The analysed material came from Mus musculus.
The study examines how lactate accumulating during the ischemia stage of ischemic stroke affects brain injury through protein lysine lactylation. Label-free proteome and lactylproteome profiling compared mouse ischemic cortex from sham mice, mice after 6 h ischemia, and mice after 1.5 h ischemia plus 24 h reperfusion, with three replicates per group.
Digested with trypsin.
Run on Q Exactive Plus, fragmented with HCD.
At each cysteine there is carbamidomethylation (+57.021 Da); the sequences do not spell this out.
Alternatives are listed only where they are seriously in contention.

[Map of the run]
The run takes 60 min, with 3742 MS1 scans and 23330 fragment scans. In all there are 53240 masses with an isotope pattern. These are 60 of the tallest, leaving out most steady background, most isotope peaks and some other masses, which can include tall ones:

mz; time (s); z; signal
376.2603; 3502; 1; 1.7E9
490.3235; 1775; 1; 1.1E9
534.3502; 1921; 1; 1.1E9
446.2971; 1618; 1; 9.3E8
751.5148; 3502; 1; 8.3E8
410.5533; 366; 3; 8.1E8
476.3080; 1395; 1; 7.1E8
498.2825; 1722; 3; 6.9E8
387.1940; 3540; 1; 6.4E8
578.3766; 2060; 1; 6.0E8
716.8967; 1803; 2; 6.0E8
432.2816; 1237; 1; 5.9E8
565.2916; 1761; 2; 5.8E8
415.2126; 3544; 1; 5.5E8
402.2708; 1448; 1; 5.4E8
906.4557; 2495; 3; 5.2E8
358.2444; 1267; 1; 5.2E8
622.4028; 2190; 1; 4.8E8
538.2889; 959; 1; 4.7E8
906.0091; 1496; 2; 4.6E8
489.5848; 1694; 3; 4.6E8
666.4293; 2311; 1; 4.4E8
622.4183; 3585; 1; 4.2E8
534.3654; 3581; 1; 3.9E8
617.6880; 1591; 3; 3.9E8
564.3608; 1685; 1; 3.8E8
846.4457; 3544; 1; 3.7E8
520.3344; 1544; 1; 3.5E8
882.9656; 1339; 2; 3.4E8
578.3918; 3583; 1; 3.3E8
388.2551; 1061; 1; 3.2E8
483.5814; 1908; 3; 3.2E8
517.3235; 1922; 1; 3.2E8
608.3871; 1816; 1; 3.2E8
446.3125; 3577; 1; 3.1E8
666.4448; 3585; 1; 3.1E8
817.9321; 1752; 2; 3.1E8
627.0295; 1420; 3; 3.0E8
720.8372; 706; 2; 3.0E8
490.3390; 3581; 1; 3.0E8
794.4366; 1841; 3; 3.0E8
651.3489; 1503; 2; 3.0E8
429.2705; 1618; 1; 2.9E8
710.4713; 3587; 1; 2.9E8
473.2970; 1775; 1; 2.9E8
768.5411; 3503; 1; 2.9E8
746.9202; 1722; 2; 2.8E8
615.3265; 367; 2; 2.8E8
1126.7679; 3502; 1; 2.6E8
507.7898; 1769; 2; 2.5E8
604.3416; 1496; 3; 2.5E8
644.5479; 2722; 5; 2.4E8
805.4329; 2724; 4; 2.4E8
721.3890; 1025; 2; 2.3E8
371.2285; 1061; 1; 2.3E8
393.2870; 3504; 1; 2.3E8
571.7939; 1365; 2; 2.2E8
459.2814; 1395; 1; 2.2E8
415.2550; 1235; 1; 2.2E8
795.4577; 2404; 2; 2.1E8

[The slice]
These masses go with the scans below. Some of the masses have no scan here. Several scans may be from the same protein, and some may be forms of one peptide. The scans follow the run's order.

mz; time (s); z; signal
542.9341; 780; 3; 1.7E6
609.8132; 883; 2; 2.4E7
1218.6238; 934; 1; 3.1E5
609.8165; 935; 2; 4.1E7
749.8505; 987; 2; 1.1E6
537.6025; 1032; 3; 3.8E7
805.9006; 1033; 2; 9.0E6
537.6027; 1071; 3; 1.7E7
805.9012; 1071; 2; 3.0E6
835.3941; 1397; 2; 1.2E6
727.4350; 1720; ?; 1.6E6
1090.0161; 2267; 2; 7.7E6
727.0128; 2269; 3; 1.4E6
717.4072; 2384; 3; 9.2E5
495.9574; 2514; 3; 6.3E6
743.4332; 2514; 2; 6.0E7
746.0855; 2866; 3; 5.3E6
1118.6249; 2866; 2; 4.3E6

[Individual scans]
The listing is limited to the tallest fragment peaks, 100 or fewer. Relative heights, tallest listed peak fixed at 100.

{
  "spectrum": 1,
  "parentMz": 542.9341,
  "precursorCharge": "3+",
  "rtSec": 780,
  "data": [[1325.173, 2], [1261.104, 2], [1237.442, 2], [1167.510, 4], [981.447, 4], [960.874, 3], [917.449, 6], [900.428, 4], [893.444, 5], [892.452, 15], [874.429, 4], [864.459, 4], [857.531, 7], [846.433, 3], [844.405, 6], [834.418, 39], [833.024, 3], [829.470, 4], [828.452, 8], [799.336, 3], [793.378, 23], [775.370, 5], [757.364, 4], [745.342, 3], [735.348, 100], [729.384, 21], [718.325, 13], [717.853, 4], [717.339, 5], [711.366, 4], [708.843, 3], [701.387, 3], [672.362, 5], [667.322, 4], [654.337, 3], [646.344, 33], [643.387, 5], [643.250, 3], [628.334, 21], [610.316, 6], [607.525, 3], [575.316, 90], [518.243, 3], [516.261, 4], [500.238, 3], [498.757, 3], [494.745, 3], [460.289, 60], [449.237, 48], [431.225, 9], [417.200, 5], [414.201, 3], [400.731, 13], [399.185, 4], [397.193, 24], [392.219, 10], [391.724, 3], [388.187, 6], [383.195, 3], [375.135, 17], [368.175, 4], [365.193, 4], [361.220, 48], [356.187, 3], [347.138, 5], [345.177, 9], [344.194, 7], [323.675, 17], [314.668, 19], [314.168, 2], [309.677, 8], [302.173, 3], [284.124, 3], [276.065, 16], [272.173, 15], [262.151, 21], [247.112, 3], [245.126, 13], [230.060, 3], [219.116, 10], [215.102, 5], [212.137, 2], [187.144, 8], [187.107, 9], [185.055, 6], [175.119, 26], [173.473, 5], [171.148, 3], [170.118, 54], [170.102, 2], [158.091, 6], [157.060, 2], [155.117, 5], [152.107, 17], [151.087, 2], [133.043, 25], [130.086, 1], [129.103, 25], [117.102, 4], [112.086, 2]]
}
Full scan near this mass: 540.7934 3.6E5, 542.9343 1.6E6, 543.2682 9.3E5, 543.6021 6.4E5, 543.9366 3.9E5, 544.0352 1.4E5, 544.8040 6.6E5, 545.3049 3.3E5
Ions assigned: y1 +R = 175.119 | y2 +S = 262.151 | y3 +V = 361.220 | y4 +V = 460.289 | y5 +D = 575.316 | y6 +C = 735.348 | y6++ = 368.175 | y7 +V = 834.418 | y8 +M(ox) = 981.447 | y12+++ = 500.238 | b3 +KTD = 345.177 | b5 +SK(hib) = 646.344 | b5++ = 323.675 | b6 +M(ox) = 793.378 | b6++ = 397.193 | b7 +V = 892.452 | b9 +CD = 1167.510 | y1-NH3 = 158.091 | y2-NH3 = 245.126 | y3-NH3 = 344.194 | y6-H2O = 717.339 | y6-NH3 = 718.325 | y8-CH4SO = 917.449 | b2-H2O = 212.137 | b4-H2O = 414.201 | b5-H2O = 628.334 | b5-H2O++ = 314.668 | b6-CH4SO = 729.384 | b6-H2O = 775.370 | b6-H2O++ = 388.187 | b7-CH4SO = 828.452 | b7-H2O = 874.429 | internal VS = 187.107 | internal DV = 215.102 | internal M(ox)V-CO = 219.116 | internal M(ox)V = 247.112 | internal CD = 276.065 | internal SK(hib) = 302.173 | internal VCD = 375.135 | internal DSK(hib)-H2O = 399.185 | internal DSK(hib) = 417.200 | Imm-R-NH3 = 112.086 | Imm-C(cam) = 133.043
Likeliest peptide: KTDSK(hib)M(ox)VCDVVSR
Confidence in the match: fairly confident, 90%

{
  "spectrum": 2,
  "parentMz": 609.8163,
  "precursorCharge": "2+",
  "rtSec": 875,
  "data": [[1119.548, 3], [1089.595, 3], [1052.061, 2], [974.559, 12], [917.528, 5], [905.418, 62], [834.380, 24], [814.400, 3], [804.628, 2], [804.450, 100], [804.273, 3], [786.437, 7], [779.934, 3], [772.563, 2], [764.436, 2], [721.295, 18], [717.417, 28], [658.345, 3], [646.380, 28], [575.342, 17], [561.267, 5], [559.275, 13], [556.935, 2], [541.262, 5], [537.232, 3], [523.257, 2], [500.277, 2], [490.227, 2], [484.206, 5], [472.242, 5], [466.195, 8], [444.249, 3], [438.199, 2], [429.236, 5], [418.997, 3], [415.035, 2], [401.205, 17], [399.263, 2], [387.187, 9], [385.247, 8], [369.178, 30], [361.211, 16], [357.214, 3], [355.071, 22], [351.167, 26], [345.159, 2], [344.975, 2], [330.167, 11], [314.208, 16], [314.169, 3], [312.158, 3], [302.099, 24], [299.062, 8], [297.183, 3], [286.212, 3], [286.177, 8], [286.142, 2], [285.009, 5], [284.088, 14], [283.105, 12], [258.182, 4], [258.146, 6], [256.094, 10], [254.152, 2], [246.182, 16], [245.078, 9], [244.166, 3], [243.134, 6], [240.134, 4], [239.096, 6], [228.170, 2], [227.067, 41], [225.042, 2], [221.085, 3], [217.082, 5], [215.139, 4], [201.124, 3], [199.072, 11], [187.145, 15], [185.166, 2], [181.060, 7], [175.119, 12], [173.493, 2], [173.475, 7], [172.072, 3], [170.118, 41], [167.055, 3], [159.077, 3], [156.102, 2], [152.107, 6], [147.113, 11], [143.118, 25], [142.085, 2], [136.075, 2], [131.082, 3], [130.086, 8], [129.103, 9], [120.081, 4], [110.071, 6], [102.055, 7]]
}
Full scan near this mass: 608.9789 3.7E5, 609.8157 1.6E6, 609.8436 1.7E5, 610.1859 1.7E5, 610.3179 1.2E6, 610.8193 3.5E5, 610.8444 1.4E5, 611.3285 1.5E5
Ions assigned: y1 +K = 147.113 | y2 +V = 246.182 | y3 +D = 361.211 | y4 +K(hib) = 575.342 | y5 +A = 646.380 | y6 +A = 717.417 | y7 +S = 804.450 | y8 +I = 917.528 | y9 +G = 974.559 | y10 +D = 1089.595 | b2 +ED = 245.078 | b3 +G = 302.099 | y1-H2O = 129.103 | y1-NH3 = 130.086 | y2-H2O = 228.170 | y7-H2O = 786.437 | b2-H2O = 227.067 | b3-H2O = 284.088 | b5-H2O = 484.206 | a1 = 102.055 | a2 = 217.082 | internal GIS-H2O = 240.134 | internal GIS = 258.146 | internal DGI = 286.142 | internal AAK(hib) = 357.214 | internal AK(hib)D = 401.205 | internal K(hib)DV = 429.236 | internal SAAK(hib) = 444.249 | internal AAK(hib)D = 472.242 | internal AK(hib)DV = 500.277
Likeliest peptide: EDGISAAK(hib)DVK
Confidence in the match: fairly confident, 90%

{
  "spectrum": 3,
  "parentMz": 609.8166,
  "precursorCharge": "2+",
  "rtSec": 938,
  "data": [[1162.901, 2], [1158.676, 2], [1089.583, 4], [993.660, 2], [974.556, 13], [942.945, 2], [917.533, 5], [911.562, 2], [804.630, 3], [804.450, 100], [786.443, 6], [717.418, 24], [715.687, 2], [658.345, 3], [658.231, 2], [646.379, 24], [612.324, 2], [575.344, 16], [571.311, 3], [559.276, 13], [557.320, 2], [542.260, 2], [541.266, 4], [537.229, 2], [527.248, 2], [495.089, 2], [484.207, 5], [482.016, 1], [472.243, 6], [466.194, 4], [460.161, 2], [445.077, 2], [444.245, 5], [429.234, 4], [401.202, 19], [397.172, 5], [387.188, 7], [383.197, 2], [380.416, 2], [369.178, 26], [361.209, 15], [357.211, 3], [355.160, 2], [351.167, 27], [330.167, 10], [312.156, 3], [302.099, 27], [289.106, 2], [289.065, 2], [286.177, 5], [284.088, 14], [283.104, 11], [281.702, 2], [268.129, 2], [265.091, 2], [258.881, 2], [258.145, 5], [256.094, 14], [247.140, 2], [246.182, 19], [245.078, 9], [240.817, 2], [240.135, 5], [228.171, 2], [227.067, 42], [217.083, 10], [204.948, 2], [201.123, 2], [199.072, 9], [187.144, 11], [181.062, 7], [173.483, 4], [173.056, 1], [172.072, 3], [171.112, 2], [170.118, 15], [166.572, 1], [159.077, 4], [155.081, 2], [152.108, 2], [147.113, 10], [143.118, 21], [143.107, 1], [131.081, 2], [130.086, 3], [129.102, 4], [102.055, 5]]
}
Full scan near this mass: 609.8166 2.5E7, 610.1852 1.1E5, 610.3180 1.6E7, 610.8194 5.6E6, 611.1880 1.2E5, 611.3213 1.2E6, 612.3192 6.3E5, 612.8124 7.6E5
The same precursor as scan 2. Shared peaks include scan 2's y3, y4, y5, y6, y7, y8, y9 and y10.
Ions assigned: y1 +K = 147.113 | y2 +V = 246.182 | y3 +D = 361.209 | y4 +K(hib) = 575.344 | y5 +A = 646.379 | y6 +A = 717.418 | y7 +S = 804.450 | y8 +I = 917.533 | y9 +G = 974.556 | y10 +D = 1089.583 | b2 +ED = 245.078 | b3 +G = 302.099 | y1-H2O = 129.102 | y1-NH3 = 130.086 | y2-H2O = 228.171 | y7-H2O = 786.443 | b2-H2O = 227.067 | b3-H2O = 284.088 | b4-H2O = 397.172 | b5-H2O = 484.207 | a1 = 102.055 | a2 = 217.083 | internal SA-CO = 131.081 | internal GI-CO = 143.118 | internal SA = 159.077 | internal GI = 171.112 | internal DG = 173.056 | internal IS = 201.123 | internal GIS-H2O = 240.135 | internal GIS = 258.145 | internal AK(hib) = 286.177 | internal K(hib)D = 330.167 | internal AK(hib)D = 401.202 | internal K(hib)DV = 429.234 | internal SAAK(hib) = 444.245 | internal AAK(hib)D = 472.243
Likeliest peptide: EDGISAAK(hib)DVK
Confidence in the match: fairly confident, 90%

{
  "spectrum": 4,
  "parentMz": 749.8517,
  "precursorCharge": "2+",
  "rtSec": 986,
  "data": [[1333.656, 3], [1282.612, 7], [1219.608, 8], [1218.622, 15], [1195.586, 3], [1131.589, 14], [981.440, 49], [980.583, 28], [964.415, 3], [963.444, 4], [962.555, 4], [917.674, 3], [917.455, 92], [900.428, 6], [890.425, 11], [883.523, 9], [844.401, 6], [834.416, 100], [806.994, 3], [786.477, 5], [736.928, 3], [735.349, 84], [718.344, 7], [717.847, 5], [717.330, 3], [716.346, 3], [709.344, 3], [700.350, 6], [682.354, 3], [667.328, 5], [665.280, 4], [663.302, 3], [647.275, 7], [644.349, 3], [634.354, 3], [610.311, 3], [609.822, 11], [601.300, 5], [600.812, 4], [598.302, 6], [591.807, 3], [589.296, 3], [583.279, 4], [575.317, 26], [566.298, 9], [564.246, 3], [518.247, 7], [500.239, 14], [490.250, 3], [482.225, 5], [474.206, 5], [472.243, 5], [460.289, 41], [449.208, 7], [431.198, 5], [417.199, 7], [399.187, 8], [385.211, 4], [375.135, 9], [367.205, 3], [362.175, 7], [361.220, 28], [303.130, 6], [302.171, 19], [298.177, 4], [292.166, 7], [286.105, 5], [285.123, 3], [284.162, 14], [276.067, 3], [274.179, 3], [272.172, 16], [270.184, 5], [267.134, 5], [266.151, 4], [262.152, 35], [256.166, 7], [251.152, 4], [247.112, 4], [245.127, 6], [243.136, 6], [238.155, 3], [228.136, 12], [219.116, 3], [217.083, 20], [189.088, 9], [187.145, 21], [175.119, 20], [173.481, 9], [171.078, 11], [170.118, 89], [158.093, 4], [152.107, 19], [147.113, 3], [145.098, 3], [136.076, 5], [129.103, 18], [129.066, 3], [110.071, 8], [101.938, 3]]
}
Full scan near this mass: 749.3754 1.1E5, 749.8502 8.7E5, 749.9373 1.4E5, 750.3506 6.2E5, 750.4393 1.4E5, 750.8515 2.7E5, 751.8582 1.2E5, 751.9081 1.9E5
Compared with scan 1, the neutral mass is about 128.09 Da lighter. The peaks in common include scan 1's y1, y2, y3, y4, y5, y6 and y7. Shifted by that mass: scan 1's b3 to 217.083 (b2 here), b5 to 518.247 (b4 here), b6 to 665.280 (b5 here).
Ions assigned: y1 +R = 175.119 | y2 +S = 262.152 | y3 +V = 361.220 | y4 +V = 460.289 | y5 +D = 575.317 | y6 +C = 735.349 | y7 +V = 834.416 | y9 +K(hib)M(ox) = 1195.586 | y9++ = 598.302 | y10 +S = 1282.612 | b2 +TD = 217.083 | b4 +SK(hib) = 518.247 | b5 +M(ox) = 665.280 | y1-NH3 = 158.093 | y2-NH3 = 245.127 | y6-H2O = 717.330 | y8-CH4SO = 917.455 | y8-H2O = 963.444 | y8-H2O++ = 482.225 | y9-CH4SO = 1131.589 | y9-CH4SO++ = 566.298 | y9-H2O++ = 589.296 | y10-CH4SO = 1218.622 | b3-H2O = 286.105 | b4-H2O = 500.239 | b5-H2O = 647.275 | b6-CH4SO = 700.350 | a2 = 189.088 | a4 = 490.250 | precursor-CH4SO++ = 717.847 | internal M(ox)V-CO = 219.116 | internal M(ox)V = 247.112 | internal SK(hib)-CO = 274.179 | internal CD = 276.067 | internal SK(hib)-H2O = 284.162 | internal SK(hib) = 302.171 | internal K(hib)M(ox) = 362.175 | internal VCD = 375.135 | internal DSK(hib)-H2O = 399.187 | internal DSK(hib) = 417.199 | internal SK(hib)M(ox)-H2O = 431.198 | internal SK(hib)M(ox) = 449.208 | internal VCDV = 474.206 | precursor-CH4SO++ iso1 = 718.344
Likeliest peptide: TDSK(hib)M(ox)VCDVVSR
Confidence in the match: fairly confident, 90%

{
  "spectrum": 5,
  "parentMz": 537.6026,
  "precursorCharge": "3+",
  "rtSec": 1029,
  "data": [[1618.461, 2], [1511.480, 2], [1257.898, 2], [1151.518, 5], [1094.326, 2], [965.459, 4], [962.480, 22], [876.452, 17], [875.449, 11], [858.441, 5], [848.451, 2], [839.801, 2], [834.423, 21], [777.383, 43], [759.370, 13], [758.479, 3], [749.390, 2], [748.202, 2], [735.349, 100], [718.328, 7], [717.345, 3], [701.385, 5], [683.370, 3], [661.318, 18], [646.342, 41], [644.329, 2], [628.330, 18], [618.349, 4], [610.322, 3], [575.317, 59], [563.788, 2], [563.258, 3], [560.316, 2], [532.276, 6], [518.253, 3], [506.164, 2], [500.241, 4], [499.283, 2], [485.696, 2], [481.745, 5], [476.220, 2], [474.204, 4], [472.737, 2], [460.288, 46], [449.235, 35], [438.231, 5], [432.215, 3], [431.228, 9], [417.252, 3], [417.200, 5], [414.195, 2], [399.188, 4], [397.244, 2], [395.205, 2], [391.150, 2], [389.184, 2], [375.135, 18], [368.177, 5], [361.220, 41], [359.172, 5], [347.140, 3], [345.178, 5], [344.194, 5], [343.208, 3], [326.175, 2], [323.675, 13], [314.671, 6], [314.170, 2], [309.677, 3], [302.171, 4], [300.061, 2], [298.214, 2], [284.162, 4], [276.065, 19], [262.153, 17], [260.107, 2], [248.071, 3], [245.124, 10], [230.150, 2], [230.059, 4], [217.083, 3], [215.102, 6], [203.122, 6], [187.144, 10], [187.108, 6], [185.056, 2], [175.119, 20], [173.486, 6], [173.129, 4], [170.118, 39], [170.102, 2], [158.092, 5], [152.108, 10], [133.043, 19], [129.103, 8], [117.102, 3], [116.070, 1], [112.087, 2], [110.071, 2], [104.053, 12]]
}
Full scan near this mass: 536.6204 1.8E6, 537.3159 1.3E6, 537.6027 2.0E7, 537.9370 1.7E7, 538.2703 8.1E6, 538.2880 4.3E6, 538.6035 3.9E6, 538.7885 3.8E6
Compared with scan 1, this peptide measures about 15.99 Da lighter. Shared peaks include scan 1's y1, y2, y3, y4, y5, y6, y6++ and y7. Moved by the same mass: that scan's b6 to 777.383, b7 to 876.452, b9 to 1151.518, y8 to 965.459.
Ions assigned: y1 +R = 175.119 | y2 +S = 262.153 | y3 +V = 361.220 | y4 +V = 460.288 | y5 +D = 575.317 | y6 +C = 735.349 | y6++ = 368.177 | y7 +V = 834.423 | y8 +M = 965.459 | b2 +KT = 230.150 | b3 +D = 345.178 | b4 +S = 432.215 | b5 +K(hib) = 646.342 | b5++ = 323.675 | b6 +M = 777.383 | b7 +V = 876.452 | b9 +CD = 1151.518 | y1-NH3 = 158.092 | y2-NH3 = 245.124 | y3-H2O = 343.208 | y3-NH3 = 344.194 | y6-NH3 = 718.328 | y6-H2O++ = 359.172 | b4-H2O = 414.195 | b5-H2O = 628.330 | b5-H2O++ = 314.671 | b6-H2O = 759.370 | b7-H2O = 858.441 | a5 = 618.349 | a6 = 749.390 | a7 = 848.451 | internal VS = 187.108 | internal DV = 215.102 | internal TD = 217.083 | internal CD-CO = 248.071 | internal VC = 260.107 | internal CD = 276.065 | internal SK(hib)-H2O = 284.162 | internal SK(hib) = 302.171 | internal DVV = 314.170 | internal VCD = 375.135 | internal MVC = 391.150 | internal DSK(hib)-H2O = 399.188 | internal DSK(hib) = 417.200 | internal VCDV = 474.204 | Imm-M = 104.053 | Imm-R-NH3 = 112.087 | Imm-C(cam) = 133.043
Likeliest peptide: KTDSK(hib)MVCDVVSR
Confidence in the match: fairly confident, 90%

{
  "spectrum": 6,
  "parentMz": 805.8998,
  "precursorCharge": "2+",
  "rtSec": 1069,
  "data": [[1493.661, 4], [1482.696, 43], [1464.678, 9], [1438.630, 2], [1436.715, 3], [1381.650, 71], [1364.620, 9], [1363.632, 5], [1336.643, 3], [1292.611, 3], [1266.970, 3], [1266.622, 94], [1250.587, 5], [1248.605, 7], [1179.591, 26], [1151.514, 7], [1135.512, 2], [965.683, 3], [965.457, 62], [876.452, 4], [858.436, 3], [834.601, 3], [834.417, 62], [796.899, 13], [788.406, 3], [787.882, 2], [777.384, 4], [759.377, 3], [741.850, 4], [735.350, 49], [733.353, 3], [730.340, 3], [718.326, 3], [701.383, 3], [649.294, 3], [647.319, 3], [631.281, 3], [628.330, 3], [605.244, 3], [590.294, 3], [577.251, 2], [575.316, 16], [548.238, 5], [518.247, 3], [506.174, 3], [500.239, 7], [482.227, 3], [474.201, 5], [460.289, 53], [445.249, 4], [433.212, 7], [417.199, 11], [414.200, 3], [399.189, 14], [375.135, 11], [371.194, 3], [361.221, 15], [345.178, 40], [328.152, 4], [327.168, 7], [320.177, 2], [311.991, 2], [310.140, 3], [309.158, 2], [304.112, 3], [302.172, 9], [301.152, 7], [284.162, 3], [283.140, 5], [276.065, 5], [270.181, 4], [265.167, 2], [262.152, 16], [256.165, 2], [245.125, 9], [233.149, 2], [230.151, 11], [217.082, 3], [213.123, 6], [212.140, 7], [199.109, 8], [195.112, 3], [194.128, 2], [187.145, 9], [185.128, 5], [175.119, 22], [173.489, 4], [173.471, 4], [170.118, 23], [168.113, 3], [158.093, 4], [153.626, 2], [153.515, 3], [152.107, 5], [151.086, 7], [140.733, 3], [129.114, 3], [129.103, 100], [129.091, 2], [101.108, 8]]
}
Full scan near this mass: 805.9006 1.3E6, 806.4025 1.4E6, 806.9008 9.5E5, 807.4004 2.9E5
The same neutral mass as scan 5, at another charge. Recurring here: scan 5's y1, y2, y3, y4, y5, y6, y7 and y8.
Ions assigned: y1 +R = 175.119 | y2 +S = 262.152 | y3 +V = 361.221 | y4 +V = 460.289 | y5 +D = 575.316 | y6 +C = 735.350 | y7 +V = 834.417 | y8 +M = 965.457 | y9 +K(hib) = 1179.591 | y9++ = 590.294 | y10 +S = 1266.622 | y11 +D = 1381.650 | y12 +T = 1482.696 | y12++ = 741.850 | b2 +KT = 230.151 | b3 +D = 345.178 | b6 +SK(hib)M = 777.384 | b7 +V = 876.452 | b9 +CD = 1151.514 | b10 +V = 1250.587 | y1-NH3 = 158.093 | y2-NH3 = 245.125 | y6-NH3 = 718.326 | y10-H2O = 1248.605 | y11-H2O = 1363.632 | y11-NH3 = 1364.620 | y12-H2O = 1464.678 | b2-H2O = 212.140 | b2-NH3 = 213.123 | b3-H2O = 327.168 | b3-NH3 = 328.152 | b4-H2O = 414.200 | b5-H2O = 628.330 | b6-H2O = 759.377 | b7-H2O = 858.436 | a1 = 101.108 | precursor-H2O++ = 796.899 | internal TD = 217.082 | internal CD = 276.065 | internal SK(hib)-H2O = 284.162 | internal SK(hib) = 302.172 | internal VCD = 375.135 | internal DSK(hib)-H2O = 399.189 | internal DSK(hib) = 417.199 | internal SK(hib)M = 433.212 | internal K(hib)MV = 445.249 | internal VCDV = 474.201 | internal MVCD = 506.174 | internal TDSK(hib) = 518.247 | internal DSK(hib)M = 548.238 | Imm-R = 129.114
Likeliest peptide: KTDSK(hib)MVCDVVSR
Confidence in the match: fairly confident, 90%

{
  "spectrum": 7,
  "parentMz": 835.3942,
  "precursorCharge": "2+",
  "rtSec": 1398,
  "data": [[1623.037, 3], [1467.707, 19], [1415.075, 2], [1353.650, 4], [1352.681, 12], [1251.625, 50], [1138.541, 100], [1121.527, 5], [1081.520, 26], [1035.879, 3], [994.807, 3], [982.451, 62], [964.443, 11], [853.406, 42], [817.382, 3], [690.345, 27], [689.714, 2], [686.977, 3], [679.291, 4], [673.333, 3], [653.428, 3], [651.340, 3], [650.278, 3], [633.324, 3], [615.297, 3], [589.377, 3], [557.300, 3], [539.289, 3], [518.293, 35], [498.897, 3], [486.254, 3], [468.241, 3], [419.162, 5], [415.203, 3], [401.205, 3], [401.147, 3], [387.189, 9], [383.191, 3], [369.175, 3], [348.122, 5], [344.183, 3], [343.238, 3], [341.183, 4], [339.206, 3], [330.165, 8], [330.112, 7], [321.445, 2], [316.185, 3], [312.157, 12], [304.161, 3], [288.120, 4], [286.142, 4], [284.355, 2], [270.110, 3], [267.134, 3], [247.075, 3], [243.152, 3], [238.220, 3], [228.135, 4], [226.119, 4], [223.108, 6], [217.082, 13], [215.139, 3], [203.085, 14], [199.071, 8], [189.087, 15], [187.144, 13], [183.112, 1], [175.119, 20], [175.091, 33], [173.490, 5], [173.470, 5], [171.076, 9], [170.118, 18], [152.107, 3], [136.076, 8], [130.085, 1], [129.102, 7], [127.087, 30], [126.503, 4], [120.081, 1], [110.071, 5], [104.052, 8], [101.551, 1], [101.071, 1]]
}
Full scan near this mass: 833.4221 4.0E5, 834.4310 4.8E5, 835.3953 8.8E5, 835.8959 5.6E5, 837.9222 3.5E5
Ions assigned: y1 +R = 175.119 | y2 +E = 304.161 | y3 +K(hib) = 518.293 | y4 +D = 633.324 | y5 +G = 690.345 | y6 +Y = 853.406 | y7 +E = 982.451 | y8 +V = 1081.520 | y9 +G = 1138.541 | y10 +L = 1251.625 | y11 +T = 1352.681 | y12 +D = 1467.707 | b2 +AM = 203.085 | b4 +DT = 419.162 | b8 = 817.382 | y7-H2O = 964.443 | y9-NH3 = 1121.527 | b4-H2O = 401.147 | a2 = 175.091 | internal TL-CO = 187.144 | internal DT-CO = 189.087 | internal DT-H2O = 199.071 | internal TL = 215.139 | internal DT = 217.082 | internal MD = 247.075 | internal GVE = 286.142 | internal MDT-H2O = 330.112 | internal DK(hib) = 330.165 | internal K(hib)E = 344.183 | internal MDT = 348.122 | internal GDK(hib) = 387.189 | Imm-M = 104.052 | Imm-Y = 136.076
Likeliest peptide: AMDTLGVEYGDK(hib)ER
Confidence in the match: fairly confident, 90%

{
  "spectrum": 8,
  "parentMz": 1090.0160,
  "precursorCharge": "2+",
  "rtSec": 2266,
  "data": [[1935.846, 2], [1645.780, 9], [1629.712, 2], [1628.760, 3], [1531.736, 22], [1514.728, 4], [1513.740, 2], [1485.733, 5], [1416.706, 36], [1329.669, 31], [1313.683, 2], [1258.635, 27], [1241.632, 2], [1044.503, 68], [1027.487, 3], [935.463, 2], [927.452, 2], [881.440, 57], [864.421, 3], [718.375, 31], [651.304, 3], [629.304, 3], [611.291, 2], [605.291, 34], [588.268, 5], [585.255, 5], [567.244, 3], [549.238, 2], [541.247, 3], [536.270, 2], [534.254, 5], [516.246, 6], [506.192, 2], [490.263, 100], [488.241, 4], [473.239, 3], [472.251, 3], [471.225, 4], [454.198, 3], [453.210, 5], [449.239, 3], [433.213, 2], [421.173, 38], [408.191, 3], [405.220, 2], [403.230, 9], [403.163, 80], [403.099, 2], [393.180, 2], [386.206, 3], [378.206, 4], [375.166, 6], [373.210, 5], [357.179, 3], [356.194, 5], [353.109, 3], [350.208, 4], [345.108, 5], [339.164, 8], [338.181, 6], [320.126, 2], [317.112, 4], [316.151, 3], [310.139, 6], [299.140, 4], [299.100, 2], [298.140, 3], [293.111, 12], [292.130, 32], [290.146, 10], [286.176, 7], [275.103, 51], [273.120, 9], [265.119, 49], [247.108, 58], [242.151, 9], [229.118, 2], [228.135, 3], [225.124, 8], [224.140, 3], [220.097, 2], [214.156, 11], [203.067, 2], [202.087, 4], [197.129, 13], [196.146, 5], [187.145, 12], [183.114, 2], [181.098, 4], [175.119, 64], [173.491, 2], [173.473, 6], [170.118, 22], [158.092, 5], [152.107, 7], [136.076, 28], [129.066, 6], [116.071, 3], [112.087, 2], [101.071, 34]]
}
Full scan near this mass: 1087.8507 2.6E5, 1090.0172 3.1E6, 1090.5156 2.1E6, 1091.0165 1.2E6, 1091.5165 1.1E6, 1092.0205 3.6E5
Ions assigned: y1 +R = 175.119 | y2 +D = 290.146 | y3 +L = 403.230 | y4 +S = 490.263 | y5 +D = 605.291 | y6 +L = 718.375 | y7 +Y = 881.440 | y8 +Y = 1044.503 | y9 +K(hib) = 1258.635 | y10 +A = 1329.669 | y11 +S = 1416.706 | y12 +D = 1531.736 | y13 +N = 1645.780 | b2 +EY = 293.111 | b3 +Q = 421.173 | b4 +L = 534.254 | y1-NH3 = 158.092 | y2-NH3 = 273.120 | y3-NH3 = 386.206 | y4-H2O = 472.251 | y4-NH3 = 473.239 | y5-NH3 = 588.268 | y13-NH3 = 1628.760 | b2-H2O = 275.103 | b3-H2O = 403.163 | b4-H2O = 516.246 | a2 = 265.119 | a3 = 393.180 | internal DS = 203.067 | internal QL-CO = 214.156 | internal LN = 228.135 | internal LD = 229.118 | internal QL = 242.151 | internal AK(hib) = 286.176 | internal YQ = 292.130 | internal LDS-H2O = 298.140 | internal NDS-H2O = 299.100 | internal LDS = 316.151 | internal NDS = 317.112 | internal K(hib)Y-CO = 350.208 | internal QLN = 356.194 | internal SAK(hib) = 373.210 | internal K(hib)Y = 378.206 | internal AK(hib)Y = 449.239 | internal SAK(hib)Y = 536.270 | Imm-Q = 101.071 | Imm-R-NH3 = 112.087 | Imm-Y = 136.076
Likeliest peptide: EYQLNDSAK(hib)YYLDSLDR
Confidence in the match: fairly confident, 90%

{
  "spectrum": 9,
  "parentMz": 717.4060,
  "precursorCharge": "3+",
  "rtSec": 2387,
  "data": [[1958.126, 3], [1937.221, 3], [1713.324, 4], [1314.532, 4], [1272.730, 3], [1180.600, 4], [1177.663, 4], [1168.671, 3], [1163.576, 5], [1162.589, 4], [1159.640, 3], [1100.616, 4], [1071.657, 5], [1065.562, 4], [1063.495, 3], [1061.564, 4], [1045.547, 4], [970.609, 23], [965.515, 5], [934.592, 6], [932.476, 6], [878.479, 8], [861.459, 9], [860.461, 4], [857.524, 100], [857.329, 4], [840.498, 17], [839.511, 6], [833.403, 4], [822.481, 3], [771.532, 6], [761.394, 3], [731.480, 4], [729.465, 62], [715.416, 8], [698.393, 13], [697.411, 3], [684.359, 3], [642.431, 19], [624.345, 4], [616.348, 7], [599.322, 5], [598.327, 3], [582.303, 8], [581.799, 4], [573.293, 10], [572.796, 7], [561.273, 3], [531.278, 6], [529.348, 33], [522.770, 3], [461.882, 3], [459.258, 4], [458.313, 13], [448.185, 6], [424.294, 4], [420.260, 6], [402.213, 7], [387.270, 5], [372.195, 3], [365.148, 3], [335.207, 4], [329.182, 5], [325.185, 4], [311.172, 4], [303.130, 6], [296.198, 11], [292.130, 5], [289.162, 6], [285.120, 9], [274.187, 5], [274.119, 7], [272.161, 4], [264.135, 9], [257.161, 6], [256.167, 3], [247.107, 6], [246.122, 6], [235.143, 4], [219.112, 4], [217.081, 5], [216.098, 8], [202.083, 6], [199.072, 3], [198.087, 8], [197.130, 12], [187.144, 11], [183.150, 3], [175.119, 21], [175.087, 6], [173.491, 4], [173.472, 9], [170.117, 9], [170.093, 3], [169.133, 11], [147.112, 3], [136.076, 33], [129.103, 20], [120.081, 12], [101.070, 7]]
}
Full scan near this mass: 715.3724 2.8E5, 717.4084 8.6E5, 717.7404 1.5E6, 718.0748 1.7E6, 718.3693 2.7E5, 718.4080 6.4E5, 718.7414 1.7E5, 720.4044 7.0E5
Ions assigned: y1 +R = 175.119 | y2 +V = 274.187 | y3 +I = 387.270 | y4 +A = 458.313 | y5 +A = 529.348 | y6 +L = 642.431 | y7 +S = 729.465 | y8 +Q = 857.524 | y9 +I = 970.609 | y10 +T = 1071.657 | y12 +SN = 1272.730 | b2 +QY = 292.130 | b5 +KPV = 616.348 | b6 +V = 715.416 | b7 +Y = 878.479 | b8 +S = 965.515 | b10 +NT = 1180.600 | y2-NH3 = 257.161 | y8-H2O = 839.511 | y8-NH3 = 840.498 | y8-H2O++ = 420.260 | y11-NH3 = 1168.671 | b2-H2O = 274.119 | b3-H2O = 402.213 | b5-NH3 = 599.322 | b6-H2O = 697.411 | b6-NH3 = 698.393 | b7-NH3 = 861.459 | b9-H2O++ = 531.278 | b10-H2O = 1162.589 | b10-NH3 = 1163.576 | b10-H2O++ = 581.799 | a1 = 101.070 | a2 = 264.135 | internal PV-CO = 169.133 | internal PV = 197.130 | internal NT-H2O = 198.087 | internal SN = 202.083 | internal NT = 216.098 | internal LAA = 256.167 | internal SLA = 272.161 | internal SNT-H2O = 285.120 | internal PVV = 296.198 | internal SNT = 303.130 | internal NTI-H2O = 311.172 | internal NTI = 329.182 | internal YSN = 365.148 | internal KPVV = 424.294 | internal PVVY = 459.258 | Imm-Y = 136.076
Likeliest peptide: QYKPVVYSNTIQSLAAIVR
Confidence in the match: confident, 99%

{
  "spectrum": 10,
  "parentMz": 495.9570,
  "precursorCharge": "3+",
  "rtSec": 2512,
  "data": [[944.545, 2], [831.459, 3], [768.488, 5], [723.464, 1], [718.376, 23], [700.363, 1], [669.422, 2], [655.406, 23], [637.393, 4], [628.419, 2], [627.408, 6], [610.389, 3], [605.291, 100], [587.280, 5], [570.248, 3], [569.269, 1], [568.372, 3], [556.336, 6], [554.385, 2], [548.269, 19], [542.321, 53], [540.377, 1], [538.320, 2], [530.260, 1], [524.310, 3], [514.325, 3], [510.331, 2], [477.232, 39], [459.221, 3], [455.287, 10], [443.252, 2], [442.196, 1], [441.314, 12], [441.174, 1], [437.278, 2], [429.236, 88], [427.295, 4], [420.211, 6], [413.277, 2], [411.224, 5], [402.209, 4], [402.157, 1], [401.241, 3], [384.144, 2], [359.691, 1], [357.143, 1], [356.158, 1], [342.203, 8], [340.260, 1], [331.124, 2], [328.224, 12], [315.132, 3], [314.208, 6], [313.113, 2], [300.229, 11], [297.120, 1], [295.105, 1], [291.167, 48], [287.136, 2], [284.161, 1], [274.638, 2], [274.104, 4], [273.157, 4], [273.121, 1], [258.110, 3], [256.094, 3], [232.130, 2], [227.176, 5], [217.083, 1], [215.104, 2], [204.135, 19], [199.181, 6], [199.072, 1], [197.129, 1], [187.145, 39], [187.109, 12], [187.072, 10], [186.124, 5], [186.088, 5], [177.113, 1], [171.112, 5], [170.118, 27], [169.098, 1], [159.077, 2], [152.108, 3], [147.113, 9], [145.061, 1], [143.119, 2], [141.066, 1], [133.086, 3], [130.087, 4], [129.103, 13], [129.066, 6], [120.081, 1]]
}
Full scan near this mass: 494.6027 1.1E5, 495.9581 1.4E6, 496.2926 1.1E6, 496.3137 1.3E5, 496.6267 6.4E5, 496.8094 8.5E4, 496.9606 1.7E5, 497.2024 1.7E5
Ions assigned: y1 +K = 147.113 | y2 +G = 204.135 | y3 +S = 291.167 | y4 +E = 420.211 | y5 +G = 477.232 | y6 +A = 548.269 | y6++ = 274.638 | y7 +G = 605.291 | y8 +L = 718.376 | y8++ = 359.691 | y9 +L = 831.459 | y10 +L = 944.545 | b2 +DV = 215.104 | b3 +K(hib) = 429.236 | b4 +L = 542.321 | b5 +L = 655.406 | b6 +L = 768.488 | y1-H2O = 129.103 | y1-NH3 = 130.087 | y2-H2O = 186.124 | y3-H2O = 273.157 | y5-H2O = 459.221 | y6-H2O = 530.260 | y7-H2O = 587.280 | y8-H2O = 700.363 | b3-H2O = 411.224 | b4-H2O = 524.310 | b5-H2O = 637.393 | a2 = 187.109 | a3 = 401.241 | a4 = 514.325 | a5 = 627.408 | internal GA = 129.066 | internal LG-CO = 143.119 | internal SG = 145.061 | internal GE-CO = 159.077 | internal LG = 171.112 | internal GAG = 186.088 | internal GE = 187.072 | internal ES-H2O = 199.072 | internal LL-CO = 199.181 | internal ES = 217.083 | internal LL = 227.176 | internal GES-H2O = 256.094 | internal AGE = 258.110 | internal GES = 274.104 | internal K(hib)L-CO = 300.229 | internal VK(hib) = 314.208 | internal GAGE = 315.132 | internal K(hib)L = 328.224 | internal GESG = 331.124 | internal LLL = 340.260 | internal VK(hib)L = 427.295 | internal VK(hib)LL = 540.377
Likeliest peptide: DVK(hib)LLLLGAGESGK
Confidence in the match: fairly confident, 90%

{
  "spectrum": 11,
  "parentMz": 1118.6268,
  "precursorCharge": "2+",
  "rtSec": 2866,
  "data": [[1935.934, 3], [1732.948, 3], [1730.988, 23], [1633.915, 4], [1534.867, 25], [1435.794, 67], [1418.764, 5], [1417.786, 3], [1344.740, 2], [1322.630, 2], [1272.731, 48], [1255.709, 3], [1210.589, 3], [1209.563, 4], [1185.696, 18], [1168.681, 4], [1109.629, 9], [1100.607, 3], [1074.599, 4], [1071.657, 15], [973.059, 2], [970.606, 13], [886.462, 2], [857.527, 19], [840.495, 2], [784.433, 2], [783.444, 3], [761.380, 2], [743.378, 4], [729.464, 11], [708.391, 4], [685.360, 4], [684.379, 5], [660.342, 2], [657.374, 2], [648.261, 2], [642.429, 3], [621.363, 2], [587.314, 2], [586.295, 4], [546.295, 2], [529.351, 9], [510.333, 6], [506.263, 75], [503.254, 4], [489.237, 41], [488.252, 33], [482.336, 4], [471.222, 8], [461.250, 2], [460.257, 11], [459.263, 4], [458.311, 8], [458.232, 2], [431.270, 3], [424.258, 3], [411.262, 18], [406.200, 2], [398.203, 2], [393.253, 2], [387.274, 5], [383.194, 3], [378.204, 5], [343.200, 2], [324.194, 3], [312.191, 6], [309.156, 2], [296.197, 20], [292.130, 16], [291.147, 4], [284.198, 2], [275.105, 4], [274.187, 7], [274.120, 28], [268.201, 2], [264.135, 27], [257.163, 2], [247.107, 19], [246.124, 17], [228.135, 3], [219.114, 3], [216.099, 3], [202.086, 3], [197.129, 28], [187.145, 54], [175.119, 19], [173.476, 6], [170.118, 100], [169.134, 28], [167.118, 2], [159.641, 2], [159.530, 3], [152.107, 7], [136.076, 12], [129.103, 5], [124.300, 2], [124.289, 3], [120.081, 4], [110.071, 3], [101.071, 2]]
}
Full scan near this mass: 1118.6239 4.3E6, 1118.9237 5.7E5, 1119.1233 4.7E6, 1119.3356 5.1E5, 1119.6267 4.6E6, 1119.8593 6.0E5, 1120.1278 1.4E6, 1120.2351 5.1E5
Relative to scan 9, this peptide measures about 86.04 Da heavier. Shared peaks include that scan's y4, y5, y6, y7, y8, y9, y10 and y12.
Ions assigned: y1 +R = 175.119 | y2 +V = 274.187 | y3 +I = 387.274 | y4 +A = 458.311 | y5 +A = 529.351 | y6 +L = 642.429 | y7 +S = 729.464 | y8 +Q = 857.527 | y9 +I = 970.606 | y10 +T = 1071.657 | y11 +N = 1185.696 | y12 +S = 1272.731 | y13 +Y = 1435.794 | y14 +V = 1534.867 | y15 +V = 1633.915 | y16 +P = 1730.988 | y17++ +K(hib) = 973.059 | b2 +QY = 292.130 | b3 +K(hib) = 506.263 | y2-NH3 = 257.163 | y8-NH3 = 840.495 | y11-NH3 = 1168.681 | y12-NH3 = 1255.709 | y13-H2O = 1417.786 | y13-NH3 = 1418.764 | b2-H2O = 274.120 | b2-NH3 = 275.105 | b3-H2O = 488.252 | b3-NH3 = 489.237 | b4-NH3 = 586.295 | b5-H2O = 684.379 | b5-NH3 = 685.360 | b6-H2O = 783.444 | b6-NH3 = 784.433 | a1 = 101.071 | a2 = 264.135 | precursor-H2O++ = 1109.629 | internal PV-CO = 169.134 | internal PV = 197.129 | internal NT = 216.099 | internal AIV = 284.198 | internal PVV = 296.197 | internal K(hib)P = 312.191 | internal TIQ = 343.200 | internal YK(hib) = 378.204 | internal K(hib)PV = 411.262 | internal PVVY = 459.263 | internal K(hib)PVV = 510.333 | internal PVVYS = 546.295 | Imm-Y = 136.076
Likeliest peptide: QYK(hib)PVVYSNTIQSLAAIVR
Confidence in the match: fairly confident, 90%

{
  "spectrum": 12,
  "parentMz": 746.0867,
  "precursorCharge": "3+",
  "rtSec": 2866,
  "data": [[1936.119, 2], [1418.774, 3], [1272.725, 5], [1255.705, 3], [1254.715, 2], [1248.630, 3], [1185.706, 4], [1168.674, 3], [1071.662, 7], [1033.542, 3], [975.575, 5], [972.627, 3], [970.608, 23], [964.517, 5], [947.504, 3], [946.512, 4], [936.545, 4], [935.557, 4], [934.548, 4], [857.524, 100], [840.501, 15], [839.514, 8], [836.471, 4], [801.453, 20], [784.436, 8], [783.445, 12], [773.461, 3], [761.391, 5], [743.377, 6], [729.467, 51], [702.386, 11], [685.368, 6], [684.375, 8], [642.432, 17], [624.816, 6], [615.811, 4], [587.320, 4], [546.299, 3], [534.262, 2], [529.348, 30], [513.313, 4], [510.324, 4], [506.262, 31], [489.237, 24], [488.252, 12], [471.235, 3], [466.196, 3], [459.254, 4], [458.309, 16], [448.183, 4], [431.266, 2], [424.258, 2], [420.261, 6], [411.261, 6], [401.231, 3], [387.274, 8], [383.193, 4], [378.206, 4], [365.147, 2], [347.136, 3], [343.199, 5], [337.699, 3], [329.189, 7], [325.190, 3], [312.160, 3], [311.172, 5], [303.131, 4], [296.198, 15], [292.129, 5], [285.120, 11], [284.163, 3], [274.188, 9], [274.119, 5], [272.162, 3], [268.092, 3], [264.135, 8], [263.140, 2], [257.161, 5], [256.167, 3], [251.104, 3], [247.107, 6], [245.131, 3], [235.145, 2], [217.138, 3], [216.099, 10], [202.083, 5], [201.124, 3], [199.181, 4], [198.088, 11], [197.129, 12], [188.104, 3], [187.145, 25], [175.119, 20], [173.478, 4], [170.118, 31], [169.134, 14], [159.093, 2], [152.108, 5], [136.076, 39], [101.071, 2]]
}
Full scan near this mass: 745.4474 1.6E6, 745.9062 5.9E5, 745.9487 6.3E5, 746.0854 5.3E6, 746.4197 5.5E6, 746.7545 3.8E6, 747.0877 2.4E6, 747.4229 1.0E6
The same neutral mass as scan 11, in a different charge state and at about the same time. Shared peaks include that scan's y5, y6, y7, y8, y9, y10, y11 and y12.
Ions assigned: y1 +R = 175.119 | y2 +V = 274.188 | y3 +I = 387.274 | y4 +A = 458.309 | y5 +A = 529.348 | y6 +L = 642.432 | y7 +S = 729.467 | y8 +Q = 857.524 | y9 +I = 970.608 | y10 +T = 1071.662 | y11 +N = 1185.706 | y12 +S = 1272.725 | b2 +QY = 292.129 | b3 +K(hib) = 506.262 | b5 +PV = 702.386 | b6 +V = 801.453 | b6++ = 401.231 | b7 +Y = 964.517 | y2-NH3 = 257.161 | y8-H2O = 839.514 | y8-NH3 = 840.501 | y8-H2O++ = 420.261 | y11-NH3 = 1168.674 | y12-H2O = 1254.715 | y12-NH3 = 1255.705 | y13-NH3 = 1418.774 | b2-H2O = 274.119 | b3-H2O = 488.252 | b3-NH3 = 489.237 | b5-H2O = 684.375 | b6-H2O = 783.445 | b7-H2O = 946.512 | b8-H2O = 1033.542 | b10-H2O = 1248.630 | b10-H2O++ = 624.816 | a1 = 101.071 | a2 = 264.135 | a6 = 773.461 | internal PV-CO = 169.134 | internal NT-CO = 188.104 | internal PV = 197.129 | internal NT-H2O = 198.088 | internal SL = 201.124 | internal SN = 202.083 | internal NT = 216.099 | internal VY-CO = 235.145 | internal YS = 251.104 | internal LAA = 256.167 | internal VY = 263.140 | internal SLA = 272.162 | internal SNT-H2O = 285.120 | internal PVV = 296.198 | internal SNT = 303.131 | internal TIQ-H2O = 325.190 | internal TIQ = 343.199 | internal YSN-H2O = 347.136 | internal YSN = 365.147 | internal YK(hib) = 378.206 | internal K(hib)PV = 411.261 | internal YSNT = 466.196 | Imm-Y = 136.076
Likeliest peptide: QYK(hib)PVVYSNTIQSLAAIVR
Confidence in the match: fairly confident, 90%

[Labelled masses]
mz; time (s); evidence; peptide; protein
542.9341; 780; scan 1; KTDSK(hib)M(ox)VCDVVSR; Gnao1
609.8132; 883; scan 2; EDGISAAK(hib)DVK; Gnao1
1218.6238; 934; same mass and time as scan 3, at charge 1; EDGISAAK(hib)DVK; Gnao1
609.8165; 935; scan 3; EDGISAAK(hib)DVK; Gnao1
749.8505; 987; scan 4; TDSK(hib)M(ox)VCDVVSR; Gnao1
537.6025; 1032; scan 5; KTDSK(hib)MVCDVVSR; Gnao1
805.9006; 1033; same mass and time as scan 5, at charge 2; KTDSK(hib)MVCDVVSR; Gnao1
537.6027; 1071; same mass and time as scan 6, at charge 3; KTDSK(hib)MVCDVVSR; Gnao1
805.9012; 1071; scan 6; KTDSK(hib)MVCDVVSR; Gnao1
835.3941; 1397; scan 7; AMDTLGVEYGDK(hib)ER; Gnao1
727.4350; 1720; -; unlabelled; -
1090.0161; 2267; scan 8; EYQLNDSAK(hib)YYLDSLDR; Gnao1
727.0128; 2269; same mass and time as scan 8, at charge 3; EYQLNDSAK(hib)YYLDSLDR; Gnao1
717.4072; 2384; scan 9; QYKPVVYSNTIQSLAAIVR; Gnao1
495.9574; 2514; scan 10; DVK(hib)LLLLGAGESGK; Gnao1
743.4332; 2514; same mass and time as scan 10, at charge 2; DVK(hib)LLLLGAGESGK; Gnao1
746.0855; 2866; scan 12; QYK(hib)PVVYSNTIQSLAAIVR; Gnao1
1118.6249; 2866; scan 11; QYK(hib)PVVYSNTIQSLAAIVR; Gnao1

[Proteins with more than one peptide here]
- Scans 1, 2, 3, 4, 5, 6, 7, 8, 9, 10, 11 and 12: 7 peptides of Guanine nucleotide-binding protein G(o) subunit alpha (Gnao1, P18872). These scans cover residues 25-46, 68-113 and 146-162 of its 354 residues.